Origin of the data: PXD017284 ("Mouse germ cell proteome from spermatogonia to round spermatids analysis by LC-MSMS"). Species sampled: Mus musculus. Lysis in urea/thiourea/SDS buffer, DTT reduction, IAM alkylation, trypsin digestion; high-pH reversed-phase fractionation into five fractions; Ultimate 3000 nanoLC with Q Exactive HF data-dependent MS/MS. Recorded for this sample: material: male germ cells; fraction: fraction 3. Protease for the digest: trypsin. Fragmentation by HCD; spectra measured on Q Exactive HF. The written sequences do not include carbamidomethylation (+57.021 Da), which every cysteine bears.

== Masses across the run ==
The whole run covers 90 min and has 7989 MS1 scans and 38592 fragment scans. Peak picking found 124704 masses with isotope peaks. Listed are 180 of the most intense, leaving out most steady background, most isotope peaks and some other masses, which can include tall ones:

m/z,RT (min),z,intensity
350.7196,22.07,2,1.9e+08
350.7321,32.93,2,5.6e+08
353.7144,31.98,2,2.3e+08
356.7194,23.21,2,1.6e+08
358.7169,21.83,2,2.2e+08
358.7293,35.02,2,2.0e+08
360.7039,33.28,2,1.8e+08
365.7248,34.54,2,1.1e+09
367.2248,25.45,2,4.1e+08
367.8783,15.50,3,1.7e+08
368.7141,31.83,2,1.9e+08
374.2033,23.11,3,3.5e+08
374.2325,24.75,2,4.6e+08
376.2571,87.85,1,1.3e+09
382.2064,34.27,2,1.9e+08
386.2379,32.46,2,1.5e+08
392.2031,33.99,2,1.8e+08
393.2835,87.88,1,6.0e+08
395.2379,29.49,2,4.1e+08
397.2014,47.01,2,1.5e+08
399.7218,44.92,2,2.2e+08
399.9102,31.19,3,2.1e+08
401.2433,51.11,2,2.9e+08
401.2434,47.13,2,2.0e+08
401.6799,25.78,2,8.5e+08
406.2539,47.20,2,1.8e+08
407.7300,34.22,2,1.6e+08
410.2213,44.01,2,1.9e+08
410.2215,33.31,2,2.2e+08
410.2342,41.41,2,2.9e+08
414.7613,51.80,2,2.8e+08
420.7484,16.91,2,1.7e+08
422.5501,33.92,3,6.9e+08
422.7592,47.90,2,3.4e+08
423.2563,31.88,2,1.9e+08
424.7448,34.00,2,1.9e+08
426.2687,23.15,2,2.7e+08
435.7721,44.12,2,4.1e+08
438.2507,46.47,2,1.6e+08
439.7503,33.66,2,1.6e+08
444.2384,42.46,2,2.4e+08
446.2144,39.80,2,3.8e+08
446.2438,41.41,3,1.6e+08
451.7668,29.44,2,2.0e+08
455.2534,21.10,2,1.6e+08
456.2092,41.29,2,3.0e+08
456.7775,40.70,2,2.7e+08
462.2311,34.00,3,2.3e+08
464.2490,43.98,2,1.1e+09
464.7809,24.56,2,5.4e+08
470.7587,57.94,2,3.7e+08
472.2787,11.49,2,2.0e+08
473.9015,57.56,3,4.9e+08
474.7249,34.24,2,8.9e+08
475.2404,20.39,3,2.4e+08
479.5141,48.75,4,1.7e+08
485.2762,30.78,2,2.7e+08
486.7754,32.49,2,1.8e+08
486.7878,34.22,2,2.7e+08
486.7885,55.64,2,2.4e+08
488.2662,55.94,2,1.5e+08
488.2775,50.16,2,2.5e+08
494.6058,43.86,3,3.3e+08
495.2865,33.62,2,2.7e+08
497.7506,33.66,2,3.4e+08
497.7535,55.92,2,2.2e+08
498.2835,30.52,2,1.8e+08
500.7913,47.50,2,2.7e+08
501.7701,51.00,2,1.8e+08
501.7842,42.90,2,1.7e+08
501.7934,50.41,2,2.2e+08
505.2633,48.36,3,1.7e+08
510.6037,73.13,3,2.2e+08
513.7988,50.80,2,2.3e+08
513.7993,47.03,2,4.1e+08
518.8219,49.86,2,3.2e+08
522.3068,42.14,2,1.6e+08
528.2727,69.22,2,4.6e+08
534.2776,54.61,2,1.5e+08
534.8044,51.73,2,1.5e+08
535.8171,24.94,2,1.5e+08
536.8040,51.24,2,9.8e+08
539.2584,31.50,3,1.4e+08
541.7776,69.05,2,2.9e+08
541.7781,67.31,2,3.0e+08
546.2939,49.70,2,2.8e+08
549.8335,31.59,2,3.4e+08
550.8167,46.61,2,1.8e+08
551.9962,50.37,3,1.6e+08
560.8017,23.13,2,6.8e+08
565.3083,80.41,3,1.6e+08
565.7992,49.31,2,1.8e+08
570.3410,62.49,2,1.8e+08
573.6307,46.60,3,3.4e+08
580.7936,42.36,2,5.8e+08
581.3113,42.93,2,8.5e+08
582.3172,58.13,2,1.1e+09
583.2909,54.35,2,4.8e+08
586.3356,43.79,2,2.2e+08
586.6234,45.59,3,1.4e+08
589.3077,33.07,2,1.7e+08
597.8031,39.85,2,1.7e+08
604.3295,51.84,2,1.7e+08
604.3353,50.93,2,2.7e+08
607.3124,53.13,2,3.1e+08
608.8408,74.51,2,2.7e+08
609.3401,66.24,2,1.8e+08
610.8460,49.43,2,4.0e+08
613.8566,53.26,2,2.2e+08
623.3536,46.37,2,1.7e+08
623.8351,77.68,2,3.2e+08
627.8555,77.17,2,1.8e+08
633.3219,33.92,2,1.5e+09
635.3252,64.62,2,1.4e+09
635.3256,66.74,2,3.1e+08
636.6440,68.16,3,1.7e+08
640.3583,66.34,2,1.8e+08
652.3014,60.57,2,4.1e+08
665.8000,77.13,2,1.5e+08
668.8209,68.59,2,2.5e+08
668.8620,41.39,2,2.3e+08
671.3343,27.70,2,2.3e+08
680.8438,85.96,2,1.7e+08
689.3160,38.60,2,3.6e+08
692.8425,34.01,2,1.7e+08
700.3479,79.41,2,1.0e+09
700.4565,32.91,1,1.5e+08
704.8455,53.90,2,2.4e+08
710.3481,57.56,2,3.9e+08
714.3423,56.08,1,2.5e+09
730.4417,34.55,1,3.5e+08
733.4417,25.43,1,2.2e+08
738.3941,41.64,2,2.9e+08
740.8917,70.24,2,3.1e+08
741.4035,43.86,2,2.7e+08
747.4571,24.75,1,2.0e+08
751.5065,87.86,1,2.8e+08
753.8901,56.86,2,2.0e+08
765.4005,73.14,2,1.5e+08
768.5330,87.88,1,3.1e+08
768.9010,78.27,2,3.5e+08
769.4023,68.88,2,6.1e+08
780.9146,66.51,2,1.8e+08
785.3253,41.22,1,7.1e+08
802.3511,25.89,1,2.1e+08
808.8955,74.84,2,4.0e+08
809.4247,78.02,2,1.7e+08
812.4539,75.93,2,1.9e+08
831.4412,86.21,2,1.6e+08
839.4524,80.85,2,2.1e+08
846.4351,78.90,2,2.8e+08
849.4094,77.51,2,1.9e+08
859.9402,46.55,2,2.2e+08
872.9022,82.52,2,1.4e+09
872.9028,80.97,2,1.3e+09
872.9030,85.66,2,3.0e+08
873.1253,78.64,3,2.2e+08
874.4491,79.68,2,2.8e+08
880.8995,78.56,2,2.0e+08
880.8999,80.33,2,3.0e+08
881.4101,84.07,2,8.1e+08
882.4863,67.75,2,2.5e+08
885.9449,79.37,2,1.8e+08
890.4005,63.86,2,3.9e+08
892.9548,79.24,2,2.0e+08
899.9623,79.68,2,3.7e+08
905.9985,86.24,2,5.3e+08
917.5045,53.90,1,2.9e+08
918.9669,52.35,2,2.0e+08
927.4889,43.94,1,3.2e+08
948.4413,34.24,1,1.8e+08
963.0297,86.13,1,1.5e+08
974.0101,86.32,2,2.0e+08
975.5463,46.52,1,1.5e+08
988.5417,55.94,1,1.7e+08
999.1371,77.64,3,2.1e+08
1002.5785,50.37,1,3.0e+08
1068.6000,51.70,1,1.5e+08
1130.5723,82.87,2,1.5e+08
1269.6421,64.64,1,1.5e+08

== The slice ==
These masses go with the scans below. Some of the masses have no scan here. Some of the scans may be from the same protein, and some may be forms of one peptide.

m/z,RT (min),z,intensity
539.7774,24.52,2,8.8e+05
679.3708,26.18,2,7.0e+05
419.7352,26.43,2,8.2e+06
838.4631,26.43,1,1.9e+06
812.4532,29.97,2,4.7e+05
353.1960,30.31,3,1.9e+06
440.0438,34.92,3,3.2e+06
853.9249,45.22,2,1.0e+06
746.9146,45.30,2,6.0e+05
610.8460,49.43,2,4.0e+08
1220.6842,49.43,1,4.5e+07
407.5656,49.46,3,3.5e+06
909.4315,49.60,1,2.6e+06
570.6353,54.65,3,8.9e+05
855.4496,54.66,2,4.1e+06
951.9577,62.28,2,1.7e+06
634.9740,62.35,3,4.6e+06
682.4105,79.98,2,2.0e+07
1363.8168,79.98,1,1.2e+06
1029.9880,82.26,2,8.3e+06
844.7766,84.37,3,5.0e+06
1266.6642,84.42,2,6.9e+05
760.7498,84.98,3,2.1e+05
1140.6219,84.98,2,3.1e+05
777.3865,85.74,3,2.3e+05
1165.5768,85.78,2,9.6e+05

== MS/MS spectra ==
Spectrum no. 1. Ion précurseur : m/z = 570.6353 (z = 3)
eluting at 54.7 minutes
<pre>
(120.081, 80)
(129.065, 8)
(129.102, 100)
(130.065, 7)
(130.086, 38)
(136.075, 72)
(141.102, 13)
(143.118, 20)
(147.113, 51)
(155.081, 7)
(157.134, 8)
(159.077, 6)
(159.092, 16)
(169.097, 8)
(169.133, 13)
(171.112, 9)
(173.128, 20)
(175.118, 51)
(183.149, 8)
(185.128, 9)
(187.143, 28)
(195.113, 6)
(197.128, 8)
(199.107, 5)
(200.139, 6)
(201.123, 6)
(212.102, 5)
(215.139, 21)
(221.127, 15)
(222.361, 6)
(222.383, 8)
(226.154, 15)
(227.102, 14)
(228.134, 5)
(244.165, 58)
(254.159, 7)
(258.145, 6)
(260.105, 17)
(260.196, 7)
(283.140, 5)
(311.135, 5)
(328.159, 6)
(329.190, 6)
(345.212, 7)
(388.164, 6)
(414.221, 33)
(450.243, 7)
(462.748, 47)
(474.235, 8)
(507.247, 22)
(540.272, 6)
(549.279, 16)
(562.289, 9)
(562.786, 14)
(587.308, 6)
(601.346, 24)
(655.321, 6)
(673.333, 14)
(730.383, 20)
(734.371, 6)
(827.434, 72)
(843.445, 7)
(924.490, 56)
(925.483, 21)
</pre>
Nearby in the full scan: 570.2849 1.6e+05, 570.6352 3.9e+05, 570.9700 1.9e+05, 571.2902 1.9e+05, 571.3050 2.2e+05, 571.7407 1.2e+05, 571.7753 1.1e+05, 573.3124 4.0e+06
Possible sequences:
1) TLMQQALPPEAQQVR, very high
What each peak is: 175.118 = y1 | 187.143 = a2 | 197.128 = b2-H2O | 215.139 = b2 | 328.159 = QQA internal | 388.164 = MQQ internal | 414.221 = y7^2+ | 462.748 = y8^2+ | 474.235 = b4 | 601.346 = y5 | 655.321 = b6-H2O | 673.333 = b6 | 730.383 = y6 | 827.434 = y7 | 924.490 = y8

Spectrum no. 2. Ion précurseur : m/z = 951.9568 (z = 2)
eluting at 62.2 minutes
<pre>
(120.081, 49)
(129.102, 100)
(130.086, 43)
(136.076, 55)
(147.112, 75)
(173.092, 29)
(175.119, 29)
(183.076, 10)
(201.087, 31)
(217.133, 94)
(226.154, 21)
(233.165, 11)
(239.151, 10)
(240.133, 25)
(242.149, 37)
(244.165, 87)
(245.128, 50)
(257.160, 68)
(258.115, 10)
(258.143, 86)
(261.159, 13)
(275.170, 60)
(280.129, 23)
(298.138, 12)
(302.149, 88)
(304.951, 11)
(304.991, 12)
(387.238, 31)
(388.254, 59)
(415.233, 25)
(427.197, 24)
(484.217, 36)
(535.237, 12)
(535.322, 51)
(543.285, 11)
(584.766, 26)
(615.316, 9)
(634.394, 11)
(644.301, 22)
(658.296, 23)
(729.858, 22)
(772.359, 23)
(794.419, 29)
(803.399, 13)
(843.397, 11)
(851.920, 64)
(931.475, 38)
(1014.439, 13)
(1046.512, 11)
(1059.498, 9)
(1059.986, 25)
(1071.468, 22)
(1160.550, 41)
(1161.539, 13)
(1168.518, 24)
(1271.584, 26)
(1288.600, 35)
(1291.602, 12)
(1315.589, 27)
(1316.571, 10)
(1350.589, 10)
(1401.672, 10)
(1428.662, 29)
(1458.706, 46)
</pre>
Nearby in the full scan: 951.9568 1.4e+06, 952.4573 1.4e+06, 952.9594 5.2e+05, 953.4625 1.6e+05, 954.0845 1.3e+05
Possible sequences:
1) EAPFGLQNDHCVFLQK, very high
What each peak is: 120.081 = F immonium | 129.102 = y1-H2O | 130.086 = y1-NH3 | 147.112 = y1 | 173.092 = a2 | 183.076 = b2-H2O | 201.087 = b2 | 217.133 = PF-CO internal | 233.165 = FL-CO internal | 242.149 = LQ internal | 245.128 = PF internal | 257.160 = y2-H2O | 258.143 = y2-NH3 | 261.159 = FL internal | 275.170 = y2 | 280.129 = b3-H2O | 298.138 = b3 | 302.149 = PFG internal | 388.254 = y3 | 415.233 = PFGL internal | 427.197 = b4-H2O | 484.217 = b5-H2O | 535.322 = y4 | 615.316 = b6 | 634.394 = y5 | 729.858 = y12^2+ | 794.419 = y6 | 803.399 = y13^2+ | 843.397 = y14-NH3^2+ | 851.920 = y14^2+ | 931.475 = y7 | 1046.512 = y8 | 1160.550 = y9 | 1271.584 = y10-NH3 | 1288.600 = y10 | 1350.589 = b12-H2O | 1401.672 = y11 | 1458.706 = y12

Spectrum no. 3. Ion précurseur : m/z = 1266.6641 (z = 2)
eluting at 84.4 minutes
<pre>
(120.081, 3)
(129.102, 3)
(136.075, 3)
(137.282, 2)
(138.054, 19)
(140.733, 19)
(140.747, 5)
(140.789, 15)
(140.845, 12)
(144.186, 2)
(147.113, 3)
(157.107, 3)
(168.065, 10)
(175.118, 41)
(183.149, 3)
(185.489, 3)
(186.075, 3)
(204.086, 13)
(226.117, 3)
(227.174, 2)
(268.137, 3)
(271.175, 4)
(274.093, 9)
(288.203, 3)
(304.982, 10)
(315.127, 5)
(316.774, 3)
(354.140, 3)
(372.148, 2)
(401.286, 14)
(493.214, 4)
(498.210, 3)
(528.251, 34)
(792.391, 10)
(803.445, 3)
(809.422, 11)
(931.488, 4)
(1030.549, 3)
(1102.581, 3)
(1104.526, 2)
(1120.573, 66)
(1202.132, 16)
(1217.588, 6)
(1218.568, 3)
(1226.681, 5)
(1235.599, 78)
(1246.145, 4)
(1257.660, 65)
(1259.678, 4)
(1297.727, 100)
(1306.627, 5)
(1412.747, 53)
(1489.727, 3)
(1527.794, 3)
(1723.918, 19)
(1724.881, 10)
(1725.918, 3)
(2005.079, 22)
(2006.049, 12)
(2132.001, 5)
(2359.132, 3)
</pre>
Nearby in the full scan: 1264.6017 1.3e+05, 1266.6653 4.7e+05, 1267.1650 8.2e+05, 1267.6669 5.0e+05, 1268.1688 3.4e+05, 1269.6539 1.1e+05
Possible sequences:
1) ENQRPLAPVDDAPVVQMAAEILR, very high
What each peak is: 157.107 = y1-H2O | 175.118 = y1 | 227.174 = IL internal | 271.175 = y2-NH3 | 288.203 = y2 | 354.140 = b3-H2O | 372.148 = b3 | 401.286 = y3 | 528.251 = b4 | 792.391 = b7-NH3 | 803.445 = y7 | 809.422 = b7 | 931.488 = y8 | 1102.581 = b10-H2O | 1120.573 = b10 | 1202.132 = y22^2+ | 1217.588 = b11-H2O | 1218.568 = b11-NH3 | 1226.681 = y11 | 1235.599 = b11 | 1257.660 = precursor-H2O^2+ | 1297.727 = y12 | 1306.627 = b12 | 1412.747 = y13 | 1527.794 = y14 | 1723.918 = y16 | 2005.079 = y19 | 2132.001 = b20

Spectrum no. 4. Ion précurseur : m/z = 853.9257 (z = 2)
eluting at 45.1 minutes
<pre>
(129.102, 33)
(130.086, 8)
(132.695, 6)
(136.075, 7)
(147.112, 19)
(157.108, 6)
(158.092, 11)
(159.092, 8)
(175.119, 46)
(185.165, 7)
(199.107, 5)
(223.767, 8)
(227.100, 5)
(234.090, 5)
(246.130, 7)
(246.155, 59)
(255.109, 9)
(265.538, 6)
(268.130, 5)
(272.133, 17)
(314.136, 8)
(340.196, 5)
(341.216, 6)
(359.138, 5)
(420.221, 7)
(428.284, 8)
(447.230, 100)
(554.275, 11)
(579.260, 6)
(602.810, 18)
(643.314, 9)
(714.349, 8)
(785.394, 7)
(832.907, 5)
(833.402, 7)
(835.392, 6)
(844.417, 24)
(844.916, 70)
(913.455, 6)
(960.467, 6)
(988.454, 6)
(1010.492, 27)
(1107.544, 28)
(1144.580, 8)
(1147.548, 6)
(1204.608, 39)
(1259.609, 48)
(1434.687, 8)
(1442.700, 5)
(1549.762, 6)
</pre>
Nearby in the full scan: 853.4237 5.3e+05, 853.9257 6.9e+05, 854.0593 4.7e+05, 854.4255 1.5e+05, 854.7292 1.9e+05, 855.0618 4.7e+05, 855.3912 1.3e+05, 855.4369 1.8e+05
Possible sequences:
1) RDISSSLNSLADSNAR with an M+1 precursor, very high
What each peak is: 157.108 = y1-H2O | 158.092 = y1-NH3 | 175.119 = y1 | 246.155 = y2 | 255.109 = b2-NH3 | 272.133 = b2 | 447.230 = y4 | 833.402 = y8 | 844.417 = precursor-H2O^2+ | 844.916 = precursor-NH3^2+ | 960.467 = b9 | 1144.580 = b11 | 1147.548 = y11 | 1259.609 = b12 | 1434.687 = y14 | 1442.700 = b14-H2O | 1549.762 = y15

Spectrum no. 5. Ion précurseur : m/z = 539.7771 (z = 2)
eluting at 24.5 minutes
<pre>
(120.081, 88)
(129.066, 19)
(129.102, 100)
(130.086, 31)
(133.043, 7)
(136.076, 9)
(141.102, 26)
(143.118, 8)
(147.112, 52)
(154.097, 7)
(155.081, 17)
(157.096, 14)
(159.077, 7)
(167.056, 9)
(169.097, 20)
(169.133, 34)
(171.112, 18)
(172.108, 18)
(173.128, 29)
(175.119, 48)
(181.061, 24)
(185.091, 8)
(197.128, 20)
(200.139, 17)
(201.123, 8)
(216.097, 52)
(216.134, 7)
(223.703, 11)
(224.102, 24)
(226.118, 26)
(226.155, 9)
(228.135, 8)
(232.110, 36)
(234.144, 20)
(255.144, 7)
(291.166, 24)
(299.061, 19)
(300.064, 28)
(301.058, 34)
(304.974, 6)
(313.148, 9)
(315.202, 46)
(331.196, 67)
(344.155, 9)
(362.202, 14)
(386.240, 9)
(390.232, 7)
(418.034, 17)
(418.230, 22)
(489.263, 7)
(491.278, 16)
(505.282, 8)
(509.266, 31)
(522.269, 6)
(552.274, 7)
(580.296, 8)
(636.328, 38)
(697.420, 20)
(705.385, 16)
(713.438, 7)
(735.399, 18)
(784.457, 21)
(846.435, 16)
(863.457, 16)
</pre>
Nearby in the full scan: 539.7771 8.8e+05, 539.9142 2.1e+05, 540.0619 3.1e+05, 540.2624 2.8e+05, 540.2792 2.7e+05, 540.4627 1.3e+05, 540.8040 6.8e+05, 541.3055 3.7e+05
Possible sequences:
1) SQQVFASPSK, very high
What each peak is: 120.081 = F immonium | 129.102 = y1-H2O | 130.086 = y1-NH3 | 147.112 = y1 | 216.097 = b2 | 216.134 = y2-H2O | 234.144 = y2 | 331.196 = y3 | 344.155 = b3 | 418.230 = y4 | 489.263 = y5 | 636.328 = y6 | 735.399 = y7 | 846.435 = y8-NH3 | 863.457 = y8

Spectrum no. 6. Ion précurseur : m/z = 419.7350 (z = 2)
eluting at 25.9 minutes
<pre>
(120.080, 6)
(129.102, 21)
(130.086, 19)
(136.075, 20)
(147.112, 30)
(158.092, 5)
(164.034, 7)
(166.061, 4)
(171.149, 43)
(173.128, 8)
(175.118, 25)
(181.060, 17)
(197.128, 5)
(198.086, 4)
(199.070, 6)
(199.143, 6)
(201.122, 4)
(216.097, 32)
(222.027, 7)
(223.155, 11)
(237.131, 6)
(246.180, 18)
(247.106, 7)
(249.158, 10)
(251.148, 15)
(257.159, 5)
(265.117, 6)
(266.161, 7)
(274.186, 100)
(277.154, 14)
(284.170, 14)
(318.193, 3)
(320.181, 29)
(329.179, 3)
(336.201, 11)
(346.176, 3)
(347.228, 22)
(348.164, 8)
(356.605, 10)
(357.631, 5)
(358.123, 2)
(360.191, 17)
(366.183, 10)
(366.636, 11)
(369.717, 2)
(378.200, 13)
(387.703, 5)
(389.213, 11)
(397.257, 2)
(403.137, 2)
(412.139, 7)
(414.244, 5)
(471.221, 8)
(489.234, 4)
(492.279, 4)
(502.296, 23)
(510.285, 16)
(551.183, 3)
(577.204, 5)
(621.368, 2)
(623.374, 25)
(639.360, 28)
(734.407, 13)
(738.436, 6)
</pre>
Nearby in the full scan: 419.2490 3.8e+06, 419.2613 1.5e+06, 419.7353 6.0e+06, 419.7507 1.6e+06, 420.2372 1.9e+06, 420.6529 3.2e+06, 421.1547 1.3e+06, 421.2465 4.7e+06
Possible sequences:
1) SQLYTVK, very high
What each peak is: 129.102 = y1-H2O | 130.086 = y1-NH3 | 136.075 = Y immonium | 147.112 = y1 | 198.086 = b2-H2O | 199.070 = b2-NH3 | 216.097 = b2 | 246.180 = y2 | 329.179 = b3 | 347.228 = y3 | 360.191 = LYT-H2O internal | 378.200 = LYT internal | 492.279 = y4-H2O | 510.285 = y4 | 623.374 = y5 | 734.407 = y6-NH3

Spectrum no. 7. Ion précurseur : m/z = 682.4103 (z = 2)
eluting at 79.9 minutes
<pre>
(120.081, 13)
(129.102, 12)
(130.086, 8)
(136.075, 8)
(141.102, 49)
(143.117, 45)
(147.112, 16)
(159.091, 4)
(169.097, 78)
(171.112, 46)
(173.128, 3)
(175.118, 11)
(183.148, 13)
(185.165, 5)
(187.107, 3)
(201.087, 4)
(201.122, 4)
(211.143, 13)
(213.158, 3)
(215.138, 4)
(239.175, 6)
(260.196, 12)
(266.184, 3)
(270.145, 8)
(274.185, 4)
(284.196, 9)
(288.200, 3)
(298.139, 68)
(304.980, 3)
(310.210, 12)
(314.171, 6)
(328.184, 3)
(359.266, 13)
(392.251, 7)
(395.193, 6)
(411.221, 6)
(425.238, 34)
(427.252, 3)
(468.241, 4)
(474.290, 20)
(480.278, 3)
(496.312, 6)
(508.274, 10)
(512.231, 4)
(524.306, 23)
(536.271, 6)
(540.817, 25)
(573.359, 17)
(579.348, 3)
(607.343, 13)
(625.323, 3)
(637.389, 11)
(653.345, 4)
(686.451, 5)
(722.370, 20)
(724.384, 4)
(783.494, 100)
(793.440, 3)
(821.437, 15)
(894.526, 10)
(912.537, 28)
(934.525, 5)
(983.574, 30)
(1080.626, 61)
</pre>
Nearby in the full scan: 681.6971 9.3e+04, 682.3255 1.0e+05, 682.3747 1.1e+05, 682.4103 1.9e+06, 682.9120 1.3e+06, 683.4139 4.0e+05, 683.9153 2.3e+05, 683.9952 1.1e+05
Possible sequences:
1) GLLPAEPIVDVLK, very high
What each peak is: 129.102 = y1-H2O | 130.086 = y1-NH3 | 141.102 = PA-CO internal | 143.117 = a2 | 147.112 = y1 | 169.097 = PA internal | 171.112 = b2 | 183.148 = LP-CO internal | 185.165 = IV-CO internal | 201.087 = AE internal | 211.143 = LP internal | 213.158 = IV internal | 260.196 = y2 | 266.184 = b3-H2O | 284.196 = b3 | 298.139 = PAE internal | 310.210 = PIV internal | 314.171 = VDV internal | 328.184 = IVD internal | 359.266 = y3 | 392.251 = y7^2+ | 395.193 = PAEP internal | 411.221 = LPAE internal | 425.238 = PIVD internal | 427.252 = IVDV internal | 474.290 = y4 | 508.274 = PAEPI internal | 524.306 = PIVDV internal | 540.817 = y10^2+ | 573.359 = y5 | 607.343 = PAEPIV internal | 637.389 = PIVDVL internal | 783.494 = y7 | 894.526 = y8-H2O | 912.537 = y8 | 983.574 = y9 | 1080.626 = y10

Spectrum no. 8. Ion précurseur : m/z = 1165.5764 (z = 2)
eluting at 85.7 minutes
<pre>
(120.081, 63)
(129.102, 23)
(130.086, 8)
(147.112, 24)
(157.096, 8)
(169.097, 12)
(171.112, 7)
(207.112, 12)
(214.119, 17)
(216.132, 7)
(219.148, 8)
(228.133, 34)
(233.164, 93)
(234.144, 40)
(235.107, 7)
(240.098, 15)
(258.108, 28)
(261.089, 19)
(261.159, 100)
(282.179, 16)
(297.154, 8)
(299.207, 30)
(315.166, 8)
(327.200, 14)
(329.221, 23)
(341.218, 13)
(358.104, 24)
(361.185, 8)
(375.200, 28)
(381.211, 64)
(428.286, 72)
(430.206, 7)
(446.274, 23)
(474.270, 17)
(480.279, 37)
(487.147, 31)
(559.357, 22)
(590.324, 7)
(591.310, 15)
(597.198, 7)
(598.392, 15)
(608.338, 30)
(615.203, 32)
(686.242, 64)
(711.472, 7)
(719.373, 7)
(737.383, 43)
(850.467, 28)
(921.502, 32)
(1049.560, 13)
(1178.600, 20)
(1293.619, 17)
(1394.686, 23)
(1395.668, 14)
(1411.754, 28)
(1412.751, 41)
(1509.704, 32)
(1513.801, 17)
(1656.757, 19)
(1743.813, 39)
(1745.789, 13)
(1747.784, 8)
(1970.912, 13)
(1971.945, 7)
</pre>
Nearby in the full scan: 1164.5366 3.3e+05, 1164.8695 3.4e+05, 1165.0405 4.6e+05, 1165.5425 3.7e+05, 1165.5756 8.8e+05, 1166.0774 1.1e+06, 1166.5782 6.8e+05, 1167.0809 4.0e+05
Possible sequences:
1) LFVGGLSFDTN(+0.98)EQALEQVFSK, very high
What each peak is: 120.081 = F immonium | 129.102 = y1-H2O | 130.086 = y1-NH3 | 147.112 = y1 | 157.096 = VG internal | 171.112 = GL internal | 207.112 = SF-CO internal | 214.119 = VGG internal | 216.132 = y2-H2O | 228.133 = QV internal | 233.164 = a2 | 234.144 = y2 | 235.107 = SF internal | 240.098 = EQ-H2O internal | 258.108 = EQ internal | 261.159 = b2 | 315.166 = GGLS internal | 327.200 = VGGL internal | 361.185 = FVGG internal | 375.200 = QVF internal | 381.211 = y3 | 446.274 = a5 | 474.270 = b5 | 480.279 = y4 | 590.324 = y5-H2O | 591.310 = y5-NH3 | 608.338 = y5 | 719.373 = y6-H2O | 737.383 = y6 | 850.467 = y7 | 921.502 = y8 | 1049.560 = y9 | 1178.600 = y10 | 1293.619 = y11 | 1394.686 = y12 | 1509.704 = y13 | 1656.757 = y14 | 1743.813 = y15 | 1970.912 = y18

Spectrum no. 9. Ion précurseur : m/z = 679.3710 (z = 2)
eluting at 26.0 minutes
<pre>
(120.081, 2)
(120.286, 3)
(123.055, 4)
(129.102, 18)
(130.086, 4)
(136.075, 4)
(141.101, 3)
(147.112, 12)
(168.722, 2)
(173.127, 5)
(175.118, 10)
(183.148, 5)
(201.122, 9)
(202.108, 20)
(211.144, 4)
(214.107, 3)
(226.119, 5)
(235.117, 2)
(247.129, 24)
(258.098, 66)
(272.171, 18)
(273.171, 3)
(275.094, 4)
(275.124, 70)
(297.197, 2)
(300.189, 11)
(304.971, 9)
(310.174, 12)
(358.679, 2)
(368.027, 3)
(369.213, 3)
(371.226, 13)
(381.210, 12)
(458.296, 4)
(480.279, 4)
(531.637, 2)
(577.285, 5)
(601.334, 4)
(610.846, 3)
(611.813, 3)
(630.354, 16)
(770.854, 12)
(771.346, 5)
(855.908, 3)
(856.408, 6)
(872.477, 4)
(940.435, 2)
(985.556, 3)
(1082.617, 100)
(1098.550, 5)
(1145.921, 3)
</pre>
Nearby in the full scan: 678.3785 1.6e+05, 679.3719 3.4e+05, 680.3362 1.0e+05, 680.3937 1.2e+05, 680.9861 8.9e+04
Possible sequences:
1) HHPILEPVTASR with an M+1 precursor, high
What each peak is: 173.127 = VT-CO internal | 175.118 = y1 | 183.148 = PI-CO internal | 201.122 = VT internal | 211.144 = PI internal | 235.117 = HP internal | 247.129 = a2 | 275.124 = b2 | 369.213 = PVTA internal | 601.334 = y11-H2O^2+ | 630.354 = y6 | 872.477 = y8 | 985.556 = y9 | 1082.617 = y10

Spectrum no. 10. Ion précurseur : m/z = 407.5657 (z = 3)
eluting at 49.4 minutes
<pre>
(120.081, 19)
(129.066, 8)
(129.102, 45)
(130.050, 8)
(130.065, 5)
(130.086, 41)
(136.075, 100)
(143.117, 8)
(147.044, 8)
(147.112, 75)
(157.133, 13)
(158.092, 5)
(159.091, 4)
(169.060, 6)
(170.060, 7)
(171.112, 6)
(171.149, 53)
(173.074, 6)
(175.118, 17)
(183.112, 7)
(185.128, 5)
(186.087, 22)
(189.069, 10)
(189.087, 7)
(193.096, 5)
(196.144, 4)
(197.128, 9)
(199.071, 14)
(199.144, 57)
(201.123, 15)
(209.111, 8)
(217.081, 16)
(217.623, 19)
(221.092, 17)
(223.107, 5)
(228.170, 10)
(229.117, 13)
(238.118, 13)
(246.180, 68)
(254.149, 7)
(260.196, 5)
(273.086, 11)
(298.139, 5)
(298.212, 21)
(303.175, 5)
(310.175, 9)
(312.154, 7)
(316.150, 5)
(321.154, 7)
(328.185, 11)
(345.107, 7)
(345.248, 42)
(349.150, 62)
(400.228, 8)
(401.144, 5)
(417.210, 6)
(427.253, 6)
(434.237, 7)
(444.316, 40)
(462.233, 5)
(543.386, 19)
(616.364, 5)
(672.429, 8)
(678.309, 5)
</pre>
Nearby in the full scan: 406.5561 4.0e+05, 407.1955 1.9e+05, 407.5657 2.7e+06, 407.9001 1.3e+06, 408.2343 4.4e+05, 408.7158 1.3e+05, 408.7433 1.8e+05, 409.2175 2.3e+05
Possible sequences:
1) YGQISEVVVVK, very high
What each peak is: 129.102 = y1-H2O | 130.086 = y1-NH3 | 136.075 = Y immonium | 147.112 = y1 | 158.092 = GQ-CO internal | 171.149 = VV-CO internal | 183.112 = IS-H2O internal | 186.087 = GQ internal | 189.087 = SE-CO internal | 193.096 = a2 | 199.071 = SE-H2O internal | 199.144 = VV internal | 201.123 = IS internal | 217.081 = SE internal | 221.092 = b2 | 228.170 = y2-H2O | 229.117 = EV internal | 246.180 = y2 | 298.139 = SEV-H2O internal | 298.212 = VVV internal | 310.175 = EVV-H2O internal | 316.150 = SEV internal | 321.154 = a3 | 328.185 = EVV internal | 345.248 = y3 | 349.150 = b3 | 427.253 = EVVV internal | 434.237 = a4 | 444.316 = y4 | 462.233 = b4 | 543.386 = y5 | 672.429 = y6 | 678.309 = b6

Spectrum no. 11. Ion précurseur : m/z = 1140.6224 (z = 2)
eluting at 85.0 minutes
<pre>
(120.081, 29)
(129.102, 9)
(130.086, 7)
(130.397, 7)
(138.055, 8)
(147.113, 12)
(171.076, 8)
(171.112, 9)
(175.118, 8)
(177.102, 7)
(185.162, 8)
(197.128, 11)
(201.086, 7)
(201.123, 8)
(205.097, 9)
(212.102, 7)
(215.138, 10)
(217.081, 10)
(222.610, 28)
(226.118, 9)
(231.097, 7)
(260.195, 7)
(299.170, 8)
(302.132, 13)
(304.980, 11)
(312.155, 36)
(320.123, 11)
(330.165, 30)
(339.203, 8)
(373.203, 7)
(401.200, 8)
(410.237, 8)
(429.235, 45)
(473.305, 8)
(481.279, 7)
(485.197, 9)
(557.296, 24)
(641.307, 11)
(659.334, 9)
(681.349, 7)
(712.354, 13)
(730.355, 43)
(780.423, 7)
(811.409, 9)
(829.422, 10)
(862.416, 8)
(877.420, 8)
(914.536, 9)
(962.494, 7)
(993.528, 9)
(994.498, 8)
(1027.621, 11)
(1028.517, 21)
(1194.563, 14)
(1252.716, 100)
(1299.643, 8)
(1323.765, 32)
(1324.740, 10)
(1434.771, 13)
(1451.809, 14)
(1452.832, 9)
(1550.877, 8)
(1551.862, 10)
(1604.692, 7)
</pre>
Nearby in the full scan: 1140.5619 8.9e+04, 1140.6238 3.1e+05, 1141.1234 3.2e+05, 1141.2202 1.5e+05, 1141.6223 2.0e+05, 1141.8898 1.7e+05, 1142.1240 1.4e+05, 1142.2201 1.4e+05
Possible sequences:
1) N(+0.98)TLVTEAVQAPQLAAEAVNVIK, very high
What each peak is: 129.102 = y1-H2O | 130.086 = y1-NH3 | 147.113 = y1 | 171.112 = AV internal | 197.128 = TL-H2O internal | 201.086 = EA internal | 201.123 = VT internal | 215.138 = TL internal | 217.081 = b2 | 226.118 = PQ internal | 231.097 = TE internal | 260.195 = y2 | 299.170 = AVQ internal | 302.132 = TEA internal | 312.155 = b3-H2O | 330.165 = b3 | 339.203 = PQL internal | 401.200 = VTEA internal | 410.237 = APQL internal | 429.235 = b4 | 473.305 = y4 | 641.307 = b6-H2O | 712.354 = b7-H2O | 730.355 = b7 | 811.409 = b8-H2O | 829.422 = b8 | 914.536 = y9 | 1027.621 = y10 | 1028.517 = b10 | 1252.716 = y12 | 1323.765 = y13 | 1434.771 = y14-NH3 | 1451.809 = y14 | 1550.877 = y15

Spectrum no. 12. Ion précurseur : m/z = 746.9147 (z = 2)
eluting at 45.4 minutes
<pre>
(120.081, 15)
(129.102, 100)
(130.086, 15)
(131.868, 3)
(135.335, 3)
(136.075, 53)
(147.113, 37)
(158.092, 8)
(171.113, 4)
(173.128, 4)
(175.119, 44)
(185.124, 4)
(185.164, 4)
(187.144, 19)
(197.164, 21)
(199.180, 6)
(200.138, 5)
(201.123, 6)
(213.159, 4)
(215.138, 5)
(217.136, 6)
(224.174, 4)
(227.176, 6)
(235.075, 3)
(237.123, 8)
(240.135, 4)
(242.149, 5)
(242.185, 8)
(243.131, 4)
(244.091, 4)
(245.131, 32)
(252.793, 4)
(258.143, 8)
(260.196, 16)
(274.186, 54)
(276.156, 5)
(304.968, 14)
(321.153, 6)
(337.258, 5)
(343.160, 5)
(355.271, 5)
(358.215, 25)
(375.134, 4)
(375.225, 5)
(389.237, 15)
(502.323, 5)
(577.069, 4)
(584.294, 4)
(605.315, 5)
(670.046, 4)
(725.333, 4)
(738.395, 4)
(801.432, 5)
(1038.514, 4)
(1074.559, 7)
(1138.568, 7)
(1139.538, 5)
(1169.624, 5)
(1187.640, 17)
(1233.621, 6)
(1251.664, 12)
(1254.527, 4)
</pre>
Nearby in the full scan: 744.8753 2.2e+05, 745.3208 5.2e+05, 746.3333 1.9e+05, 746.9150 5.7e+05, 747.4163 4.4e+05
Possible sequences:
1) KIISSVIM(+15.99)TEDIK, very high
What each peak is: 129.102 = y1-H2O | 130.086 = y1-NH3 | 147.113 = y1 | 224.174 = b2-H2O | 242.185 = b2 | 260.196 = y2 | 337.258 = b3-H2O | 355.271 = b3 | 375.225 = y3 | 605.315 = y5 | 738.395 = precursor-NH3^2+ | 801.432 = y7-CH4SO | 1138.568 = y10 | 1233.621 = b11 | 1251.664 = y11

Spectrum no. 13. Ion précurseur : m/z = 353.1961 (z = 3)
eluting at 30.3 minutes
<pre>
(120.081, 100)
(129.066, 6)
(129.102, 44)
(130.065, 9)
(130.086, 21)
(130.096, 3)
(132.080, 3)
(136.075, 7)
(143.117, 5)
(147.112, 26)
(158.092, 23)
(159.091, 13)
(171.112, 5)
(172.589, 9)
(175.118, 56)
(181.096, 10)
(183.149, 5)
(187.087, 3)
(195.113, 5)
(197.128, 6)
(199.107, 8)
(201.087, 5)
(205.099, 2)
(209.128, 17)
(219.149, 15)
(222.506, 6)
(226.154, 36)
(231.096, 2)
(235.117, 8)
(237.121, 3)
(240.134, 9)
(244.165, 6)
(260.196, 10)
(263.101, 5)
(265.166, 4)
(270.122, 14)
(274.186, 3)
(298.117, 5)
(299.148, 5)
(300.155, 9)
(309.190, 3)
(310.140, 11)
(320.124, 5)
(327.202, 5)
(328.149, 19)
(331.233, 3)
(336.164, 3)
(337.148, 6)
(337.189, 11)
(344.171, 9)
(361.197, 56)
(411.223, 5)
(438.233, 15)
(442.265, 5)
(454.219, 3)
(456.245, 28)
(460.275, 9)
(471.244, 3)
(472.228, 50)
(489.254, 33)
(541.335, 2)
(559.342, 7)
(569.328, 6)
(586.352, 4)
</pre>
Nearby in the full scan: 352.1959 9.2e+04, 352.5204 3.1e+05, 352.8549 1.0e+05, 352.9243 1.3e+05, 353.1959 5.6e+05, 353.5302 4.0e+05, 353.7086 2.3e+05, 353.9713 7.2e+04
Possible sequences:
1) KPTEIQWR, very high
What each peak is: 158.092 = y1-NH3 | 159.091 = W immonium | 171.112 = PT-CO internal | 172.589 = y2-NH3^2+ | 175.118 = y1 | 181.096 = PT-H2O internal | 199.107 = PT internal | 209.128 = b2-NH3 | 226.154 = b2 | 231.096 = TE internal | 309.190 = b3-H2O | 310.140 = PTE-H2O internal | 327.202 = b3 | 328.149 = PTE internal | 344.171 = y2-NH3 | 361.197 = y2 | 438.233 = b4-H2O | 456.245 = b4 | 471.244 = y3-H2O | 472.228 = y3-NH3 | 489.254 = y3 | 541.335 = a5 | 569.328 = b5

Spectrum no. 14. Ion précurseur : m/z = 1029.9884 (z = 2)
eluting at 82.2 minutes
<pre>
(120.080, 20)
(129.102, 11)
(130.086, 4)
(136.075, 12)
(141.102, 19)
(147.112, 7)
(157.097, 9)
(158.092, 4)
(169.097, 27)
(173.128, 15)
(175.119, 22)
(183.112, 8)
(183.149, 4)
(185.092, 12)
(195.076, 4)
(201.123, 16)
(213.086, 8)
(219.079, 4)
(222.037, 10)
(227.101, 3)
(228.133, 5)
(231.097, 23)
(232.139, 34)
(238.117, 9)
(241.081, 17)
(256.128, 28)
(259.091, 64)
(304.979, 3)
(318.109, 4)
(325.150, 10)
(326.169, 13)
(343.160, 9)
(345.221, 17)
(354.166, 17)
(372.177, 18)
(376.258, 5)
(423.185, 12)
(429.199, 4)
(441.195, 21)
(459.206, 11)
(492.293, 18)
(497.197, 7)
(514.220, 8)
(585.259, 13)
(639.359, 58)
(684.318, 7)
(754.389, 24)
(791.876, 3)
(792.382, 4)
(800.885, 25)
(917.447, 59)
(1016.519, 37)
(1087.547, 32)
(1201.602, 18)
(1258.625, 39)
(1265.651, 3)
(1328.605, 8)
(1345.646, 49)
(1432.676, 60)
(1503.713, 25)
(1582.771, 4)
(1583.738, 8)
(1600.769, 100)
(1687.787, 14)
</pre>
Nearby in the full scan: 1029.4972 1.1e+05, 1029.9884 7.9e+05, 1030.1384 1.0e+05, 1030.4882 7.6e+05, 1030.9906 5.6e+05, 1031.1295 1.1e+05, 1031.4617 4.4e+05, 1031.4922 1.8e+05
Possible sequences:
1) EELSPASSGNAVYDFFIGR, very high
What each peak is: 120.080 = F immonium | 136.075 = Y immonium | 141.102 = PA-CO internal | 157.097 = SP-CO internal | 158.092 = y1-NH3 | 169.097 = PA internal | 173.128 = LS-CO internal | 175.119 = y1 | 183.112 = LS-H2O internal | 185.092 = SP internal | 201.123 = LS internal | 231.097 = a2 | 232.139 = y2 | 238.117 = SPA-H2O internal | 241.081 = b2-H2O | 256.128 = SPA internal | 259.091 = b2 | 343.160 = SPAS internal | 345.221 = y3 | 354.166 = b3-H2O | 372.177 = b3 | 441.195 = b4-H2O | 459.206 = b4 | 492.293 = y4 | 514.220 = PASSGN internal | 639.359 = y5 | 754.389 = y6 | 791.876 = y15-H2O^2+ | 792.382 = y15-NH3^2+ | 800.885 = y15^2+ | 917.447 = y7 | 1016.519 = y8 | 1087.547 = y9 | 1201.602 = y10 | 1258.625 = y11 | 1328.605 = y12-NH3 | 1345.646 = y12 | 1432.676 = y13 | 1503.713 = y14 | 1582.771 = y15-H2O | 1583.738 = y15-NH3 | 1600.769 = y15 | 1687.787 = y16

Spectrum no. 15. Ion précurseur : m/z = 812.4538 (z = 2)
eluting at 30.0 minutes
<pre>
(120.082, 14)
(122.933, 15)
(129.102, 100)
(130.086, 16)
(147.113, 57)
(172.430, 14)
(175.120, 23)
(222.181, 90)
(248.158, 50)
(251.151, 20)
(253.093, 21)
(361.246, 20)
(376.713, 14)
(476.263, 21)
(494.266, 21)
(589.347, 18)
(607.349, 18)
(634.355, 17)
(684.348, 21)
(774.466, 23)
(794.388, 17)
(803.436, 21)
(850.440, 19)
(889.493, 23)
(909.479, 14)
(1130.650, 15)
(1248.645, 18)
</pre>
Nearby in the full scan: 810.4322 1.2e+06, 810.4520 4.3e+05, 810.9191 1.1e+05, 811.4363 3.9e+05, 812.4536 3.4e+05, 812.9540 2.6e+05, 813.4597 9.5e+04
Possible sequences:
1) IKDHLQN(+0.98)GKLDLTK, very high
What each peak is: 129.102 = y1-H2O | 130.086 = y1-NH3 | 147.113 = y1 | 248.158 = y2 | 253.093 = DH internal | 361.246 = y3 | 476.263 = y4 | 494.266 = b4 | 589.347 = y5 | 607.349 = b5 | 634.355 = y11^2+ | 774.466 = y7 | 803.436 = precursor-H2O^2+ | 850.440 = b7 | 889.493 = y8 | 1130.650 = y10

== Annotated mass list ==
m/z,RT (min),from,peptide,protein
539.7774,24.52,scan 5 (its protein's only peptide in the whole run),SQQVFASPSK,Uncharacterized protein KIAA0930 homolog (Q3UE31) (rests on one peptide)
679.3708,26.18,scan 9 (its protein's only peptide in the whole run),HHPILEPVTASR with an M+1 precursor,Rps6ka6 (rests on one peptide)
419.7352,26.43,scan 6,SQLYTVK,Lbr
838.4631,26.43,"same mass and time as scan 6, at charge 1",SQLYTVK,Lbr
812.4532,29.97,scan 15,IKDHLQN(+0.98)GKLDLTK,Ddx21
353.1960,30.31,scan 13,KPTEIQWR,Mrpl24
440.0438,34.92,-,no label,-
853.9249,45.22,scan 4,RDISSSLNSLADSNAR with an M+1 precursor,Mta2
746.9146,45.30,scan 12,KIISSVIM(+15.99)TEDIK,Eif4g1
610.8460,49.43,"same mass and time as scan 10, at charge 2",YGQISEVVVVK,Cirbp
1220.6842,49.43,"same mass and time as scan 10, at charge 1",YGQISEVVVVK,Cirbp
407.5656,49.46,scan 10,YGQISEVVVVK,Cirbp
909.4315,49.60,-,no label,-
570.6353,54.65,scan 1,TLMQQALPPEAQQVR,Gga1
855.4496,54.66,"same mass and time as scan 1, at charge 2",TLMQQALPPEAQQVR,Gga1
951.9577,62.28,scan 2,EAPFGLQNDHCVFLQK,Tacc3
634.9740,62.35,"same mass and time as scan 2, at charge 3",EAPFGLQNDHCVFLQK,Tacc3
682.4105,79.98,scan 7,GLLPAEPIVDVLK,Tacc3
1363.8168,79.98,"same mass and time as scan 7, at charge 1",GLLPAEPIVDVLK,Tacc3
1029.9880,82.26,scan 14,EELSPASSGNAVYDFFIGR,Lbr
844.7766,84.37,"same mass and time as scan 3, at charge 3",ENQRPLAPVDDAPVVQMAAEILR,Tacc3
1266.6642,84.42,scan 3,ENQRPLAPVDDAPVVQMAAEILR,Tacc3
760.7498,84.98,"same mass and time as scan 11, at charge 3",N(+0.98)TLVTEAVQAPQLAAEAVNVIK,Dkc1
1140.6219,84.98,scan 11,N(+0.98)TLVTEAVQAPQLAAEAVNVIK,Dkc1
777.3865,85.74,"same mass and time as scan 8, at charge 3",LFVGGLSFDTN(+0.98)EQALEQVFSK,Cirbp
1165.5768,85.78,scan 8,LFVGGLSFDTN(+0.98)EQALEQVFSK,Cirbp

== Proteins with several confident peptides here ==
- Scans 2, 3 and 7: 3 peptides of Transforming acidic coiled-coil-containing protein 3 (Tacc3, Q9JJ11). These scans cover residues 79-117 and 416-428 of its 631 residues.
- Scans 6 and 14: 2 peptides of Delta(14)-sterol reductase LBR (Lbr, Q3U9G9). These scans cover residues 34-40 and 365-383 of its 626 residues.
- Scans 8 and 10: 2 peptides of Cold-inducible RNA-binding protein (Cirbp, P60824). These scans cover residues 8-39 of its 172 residues.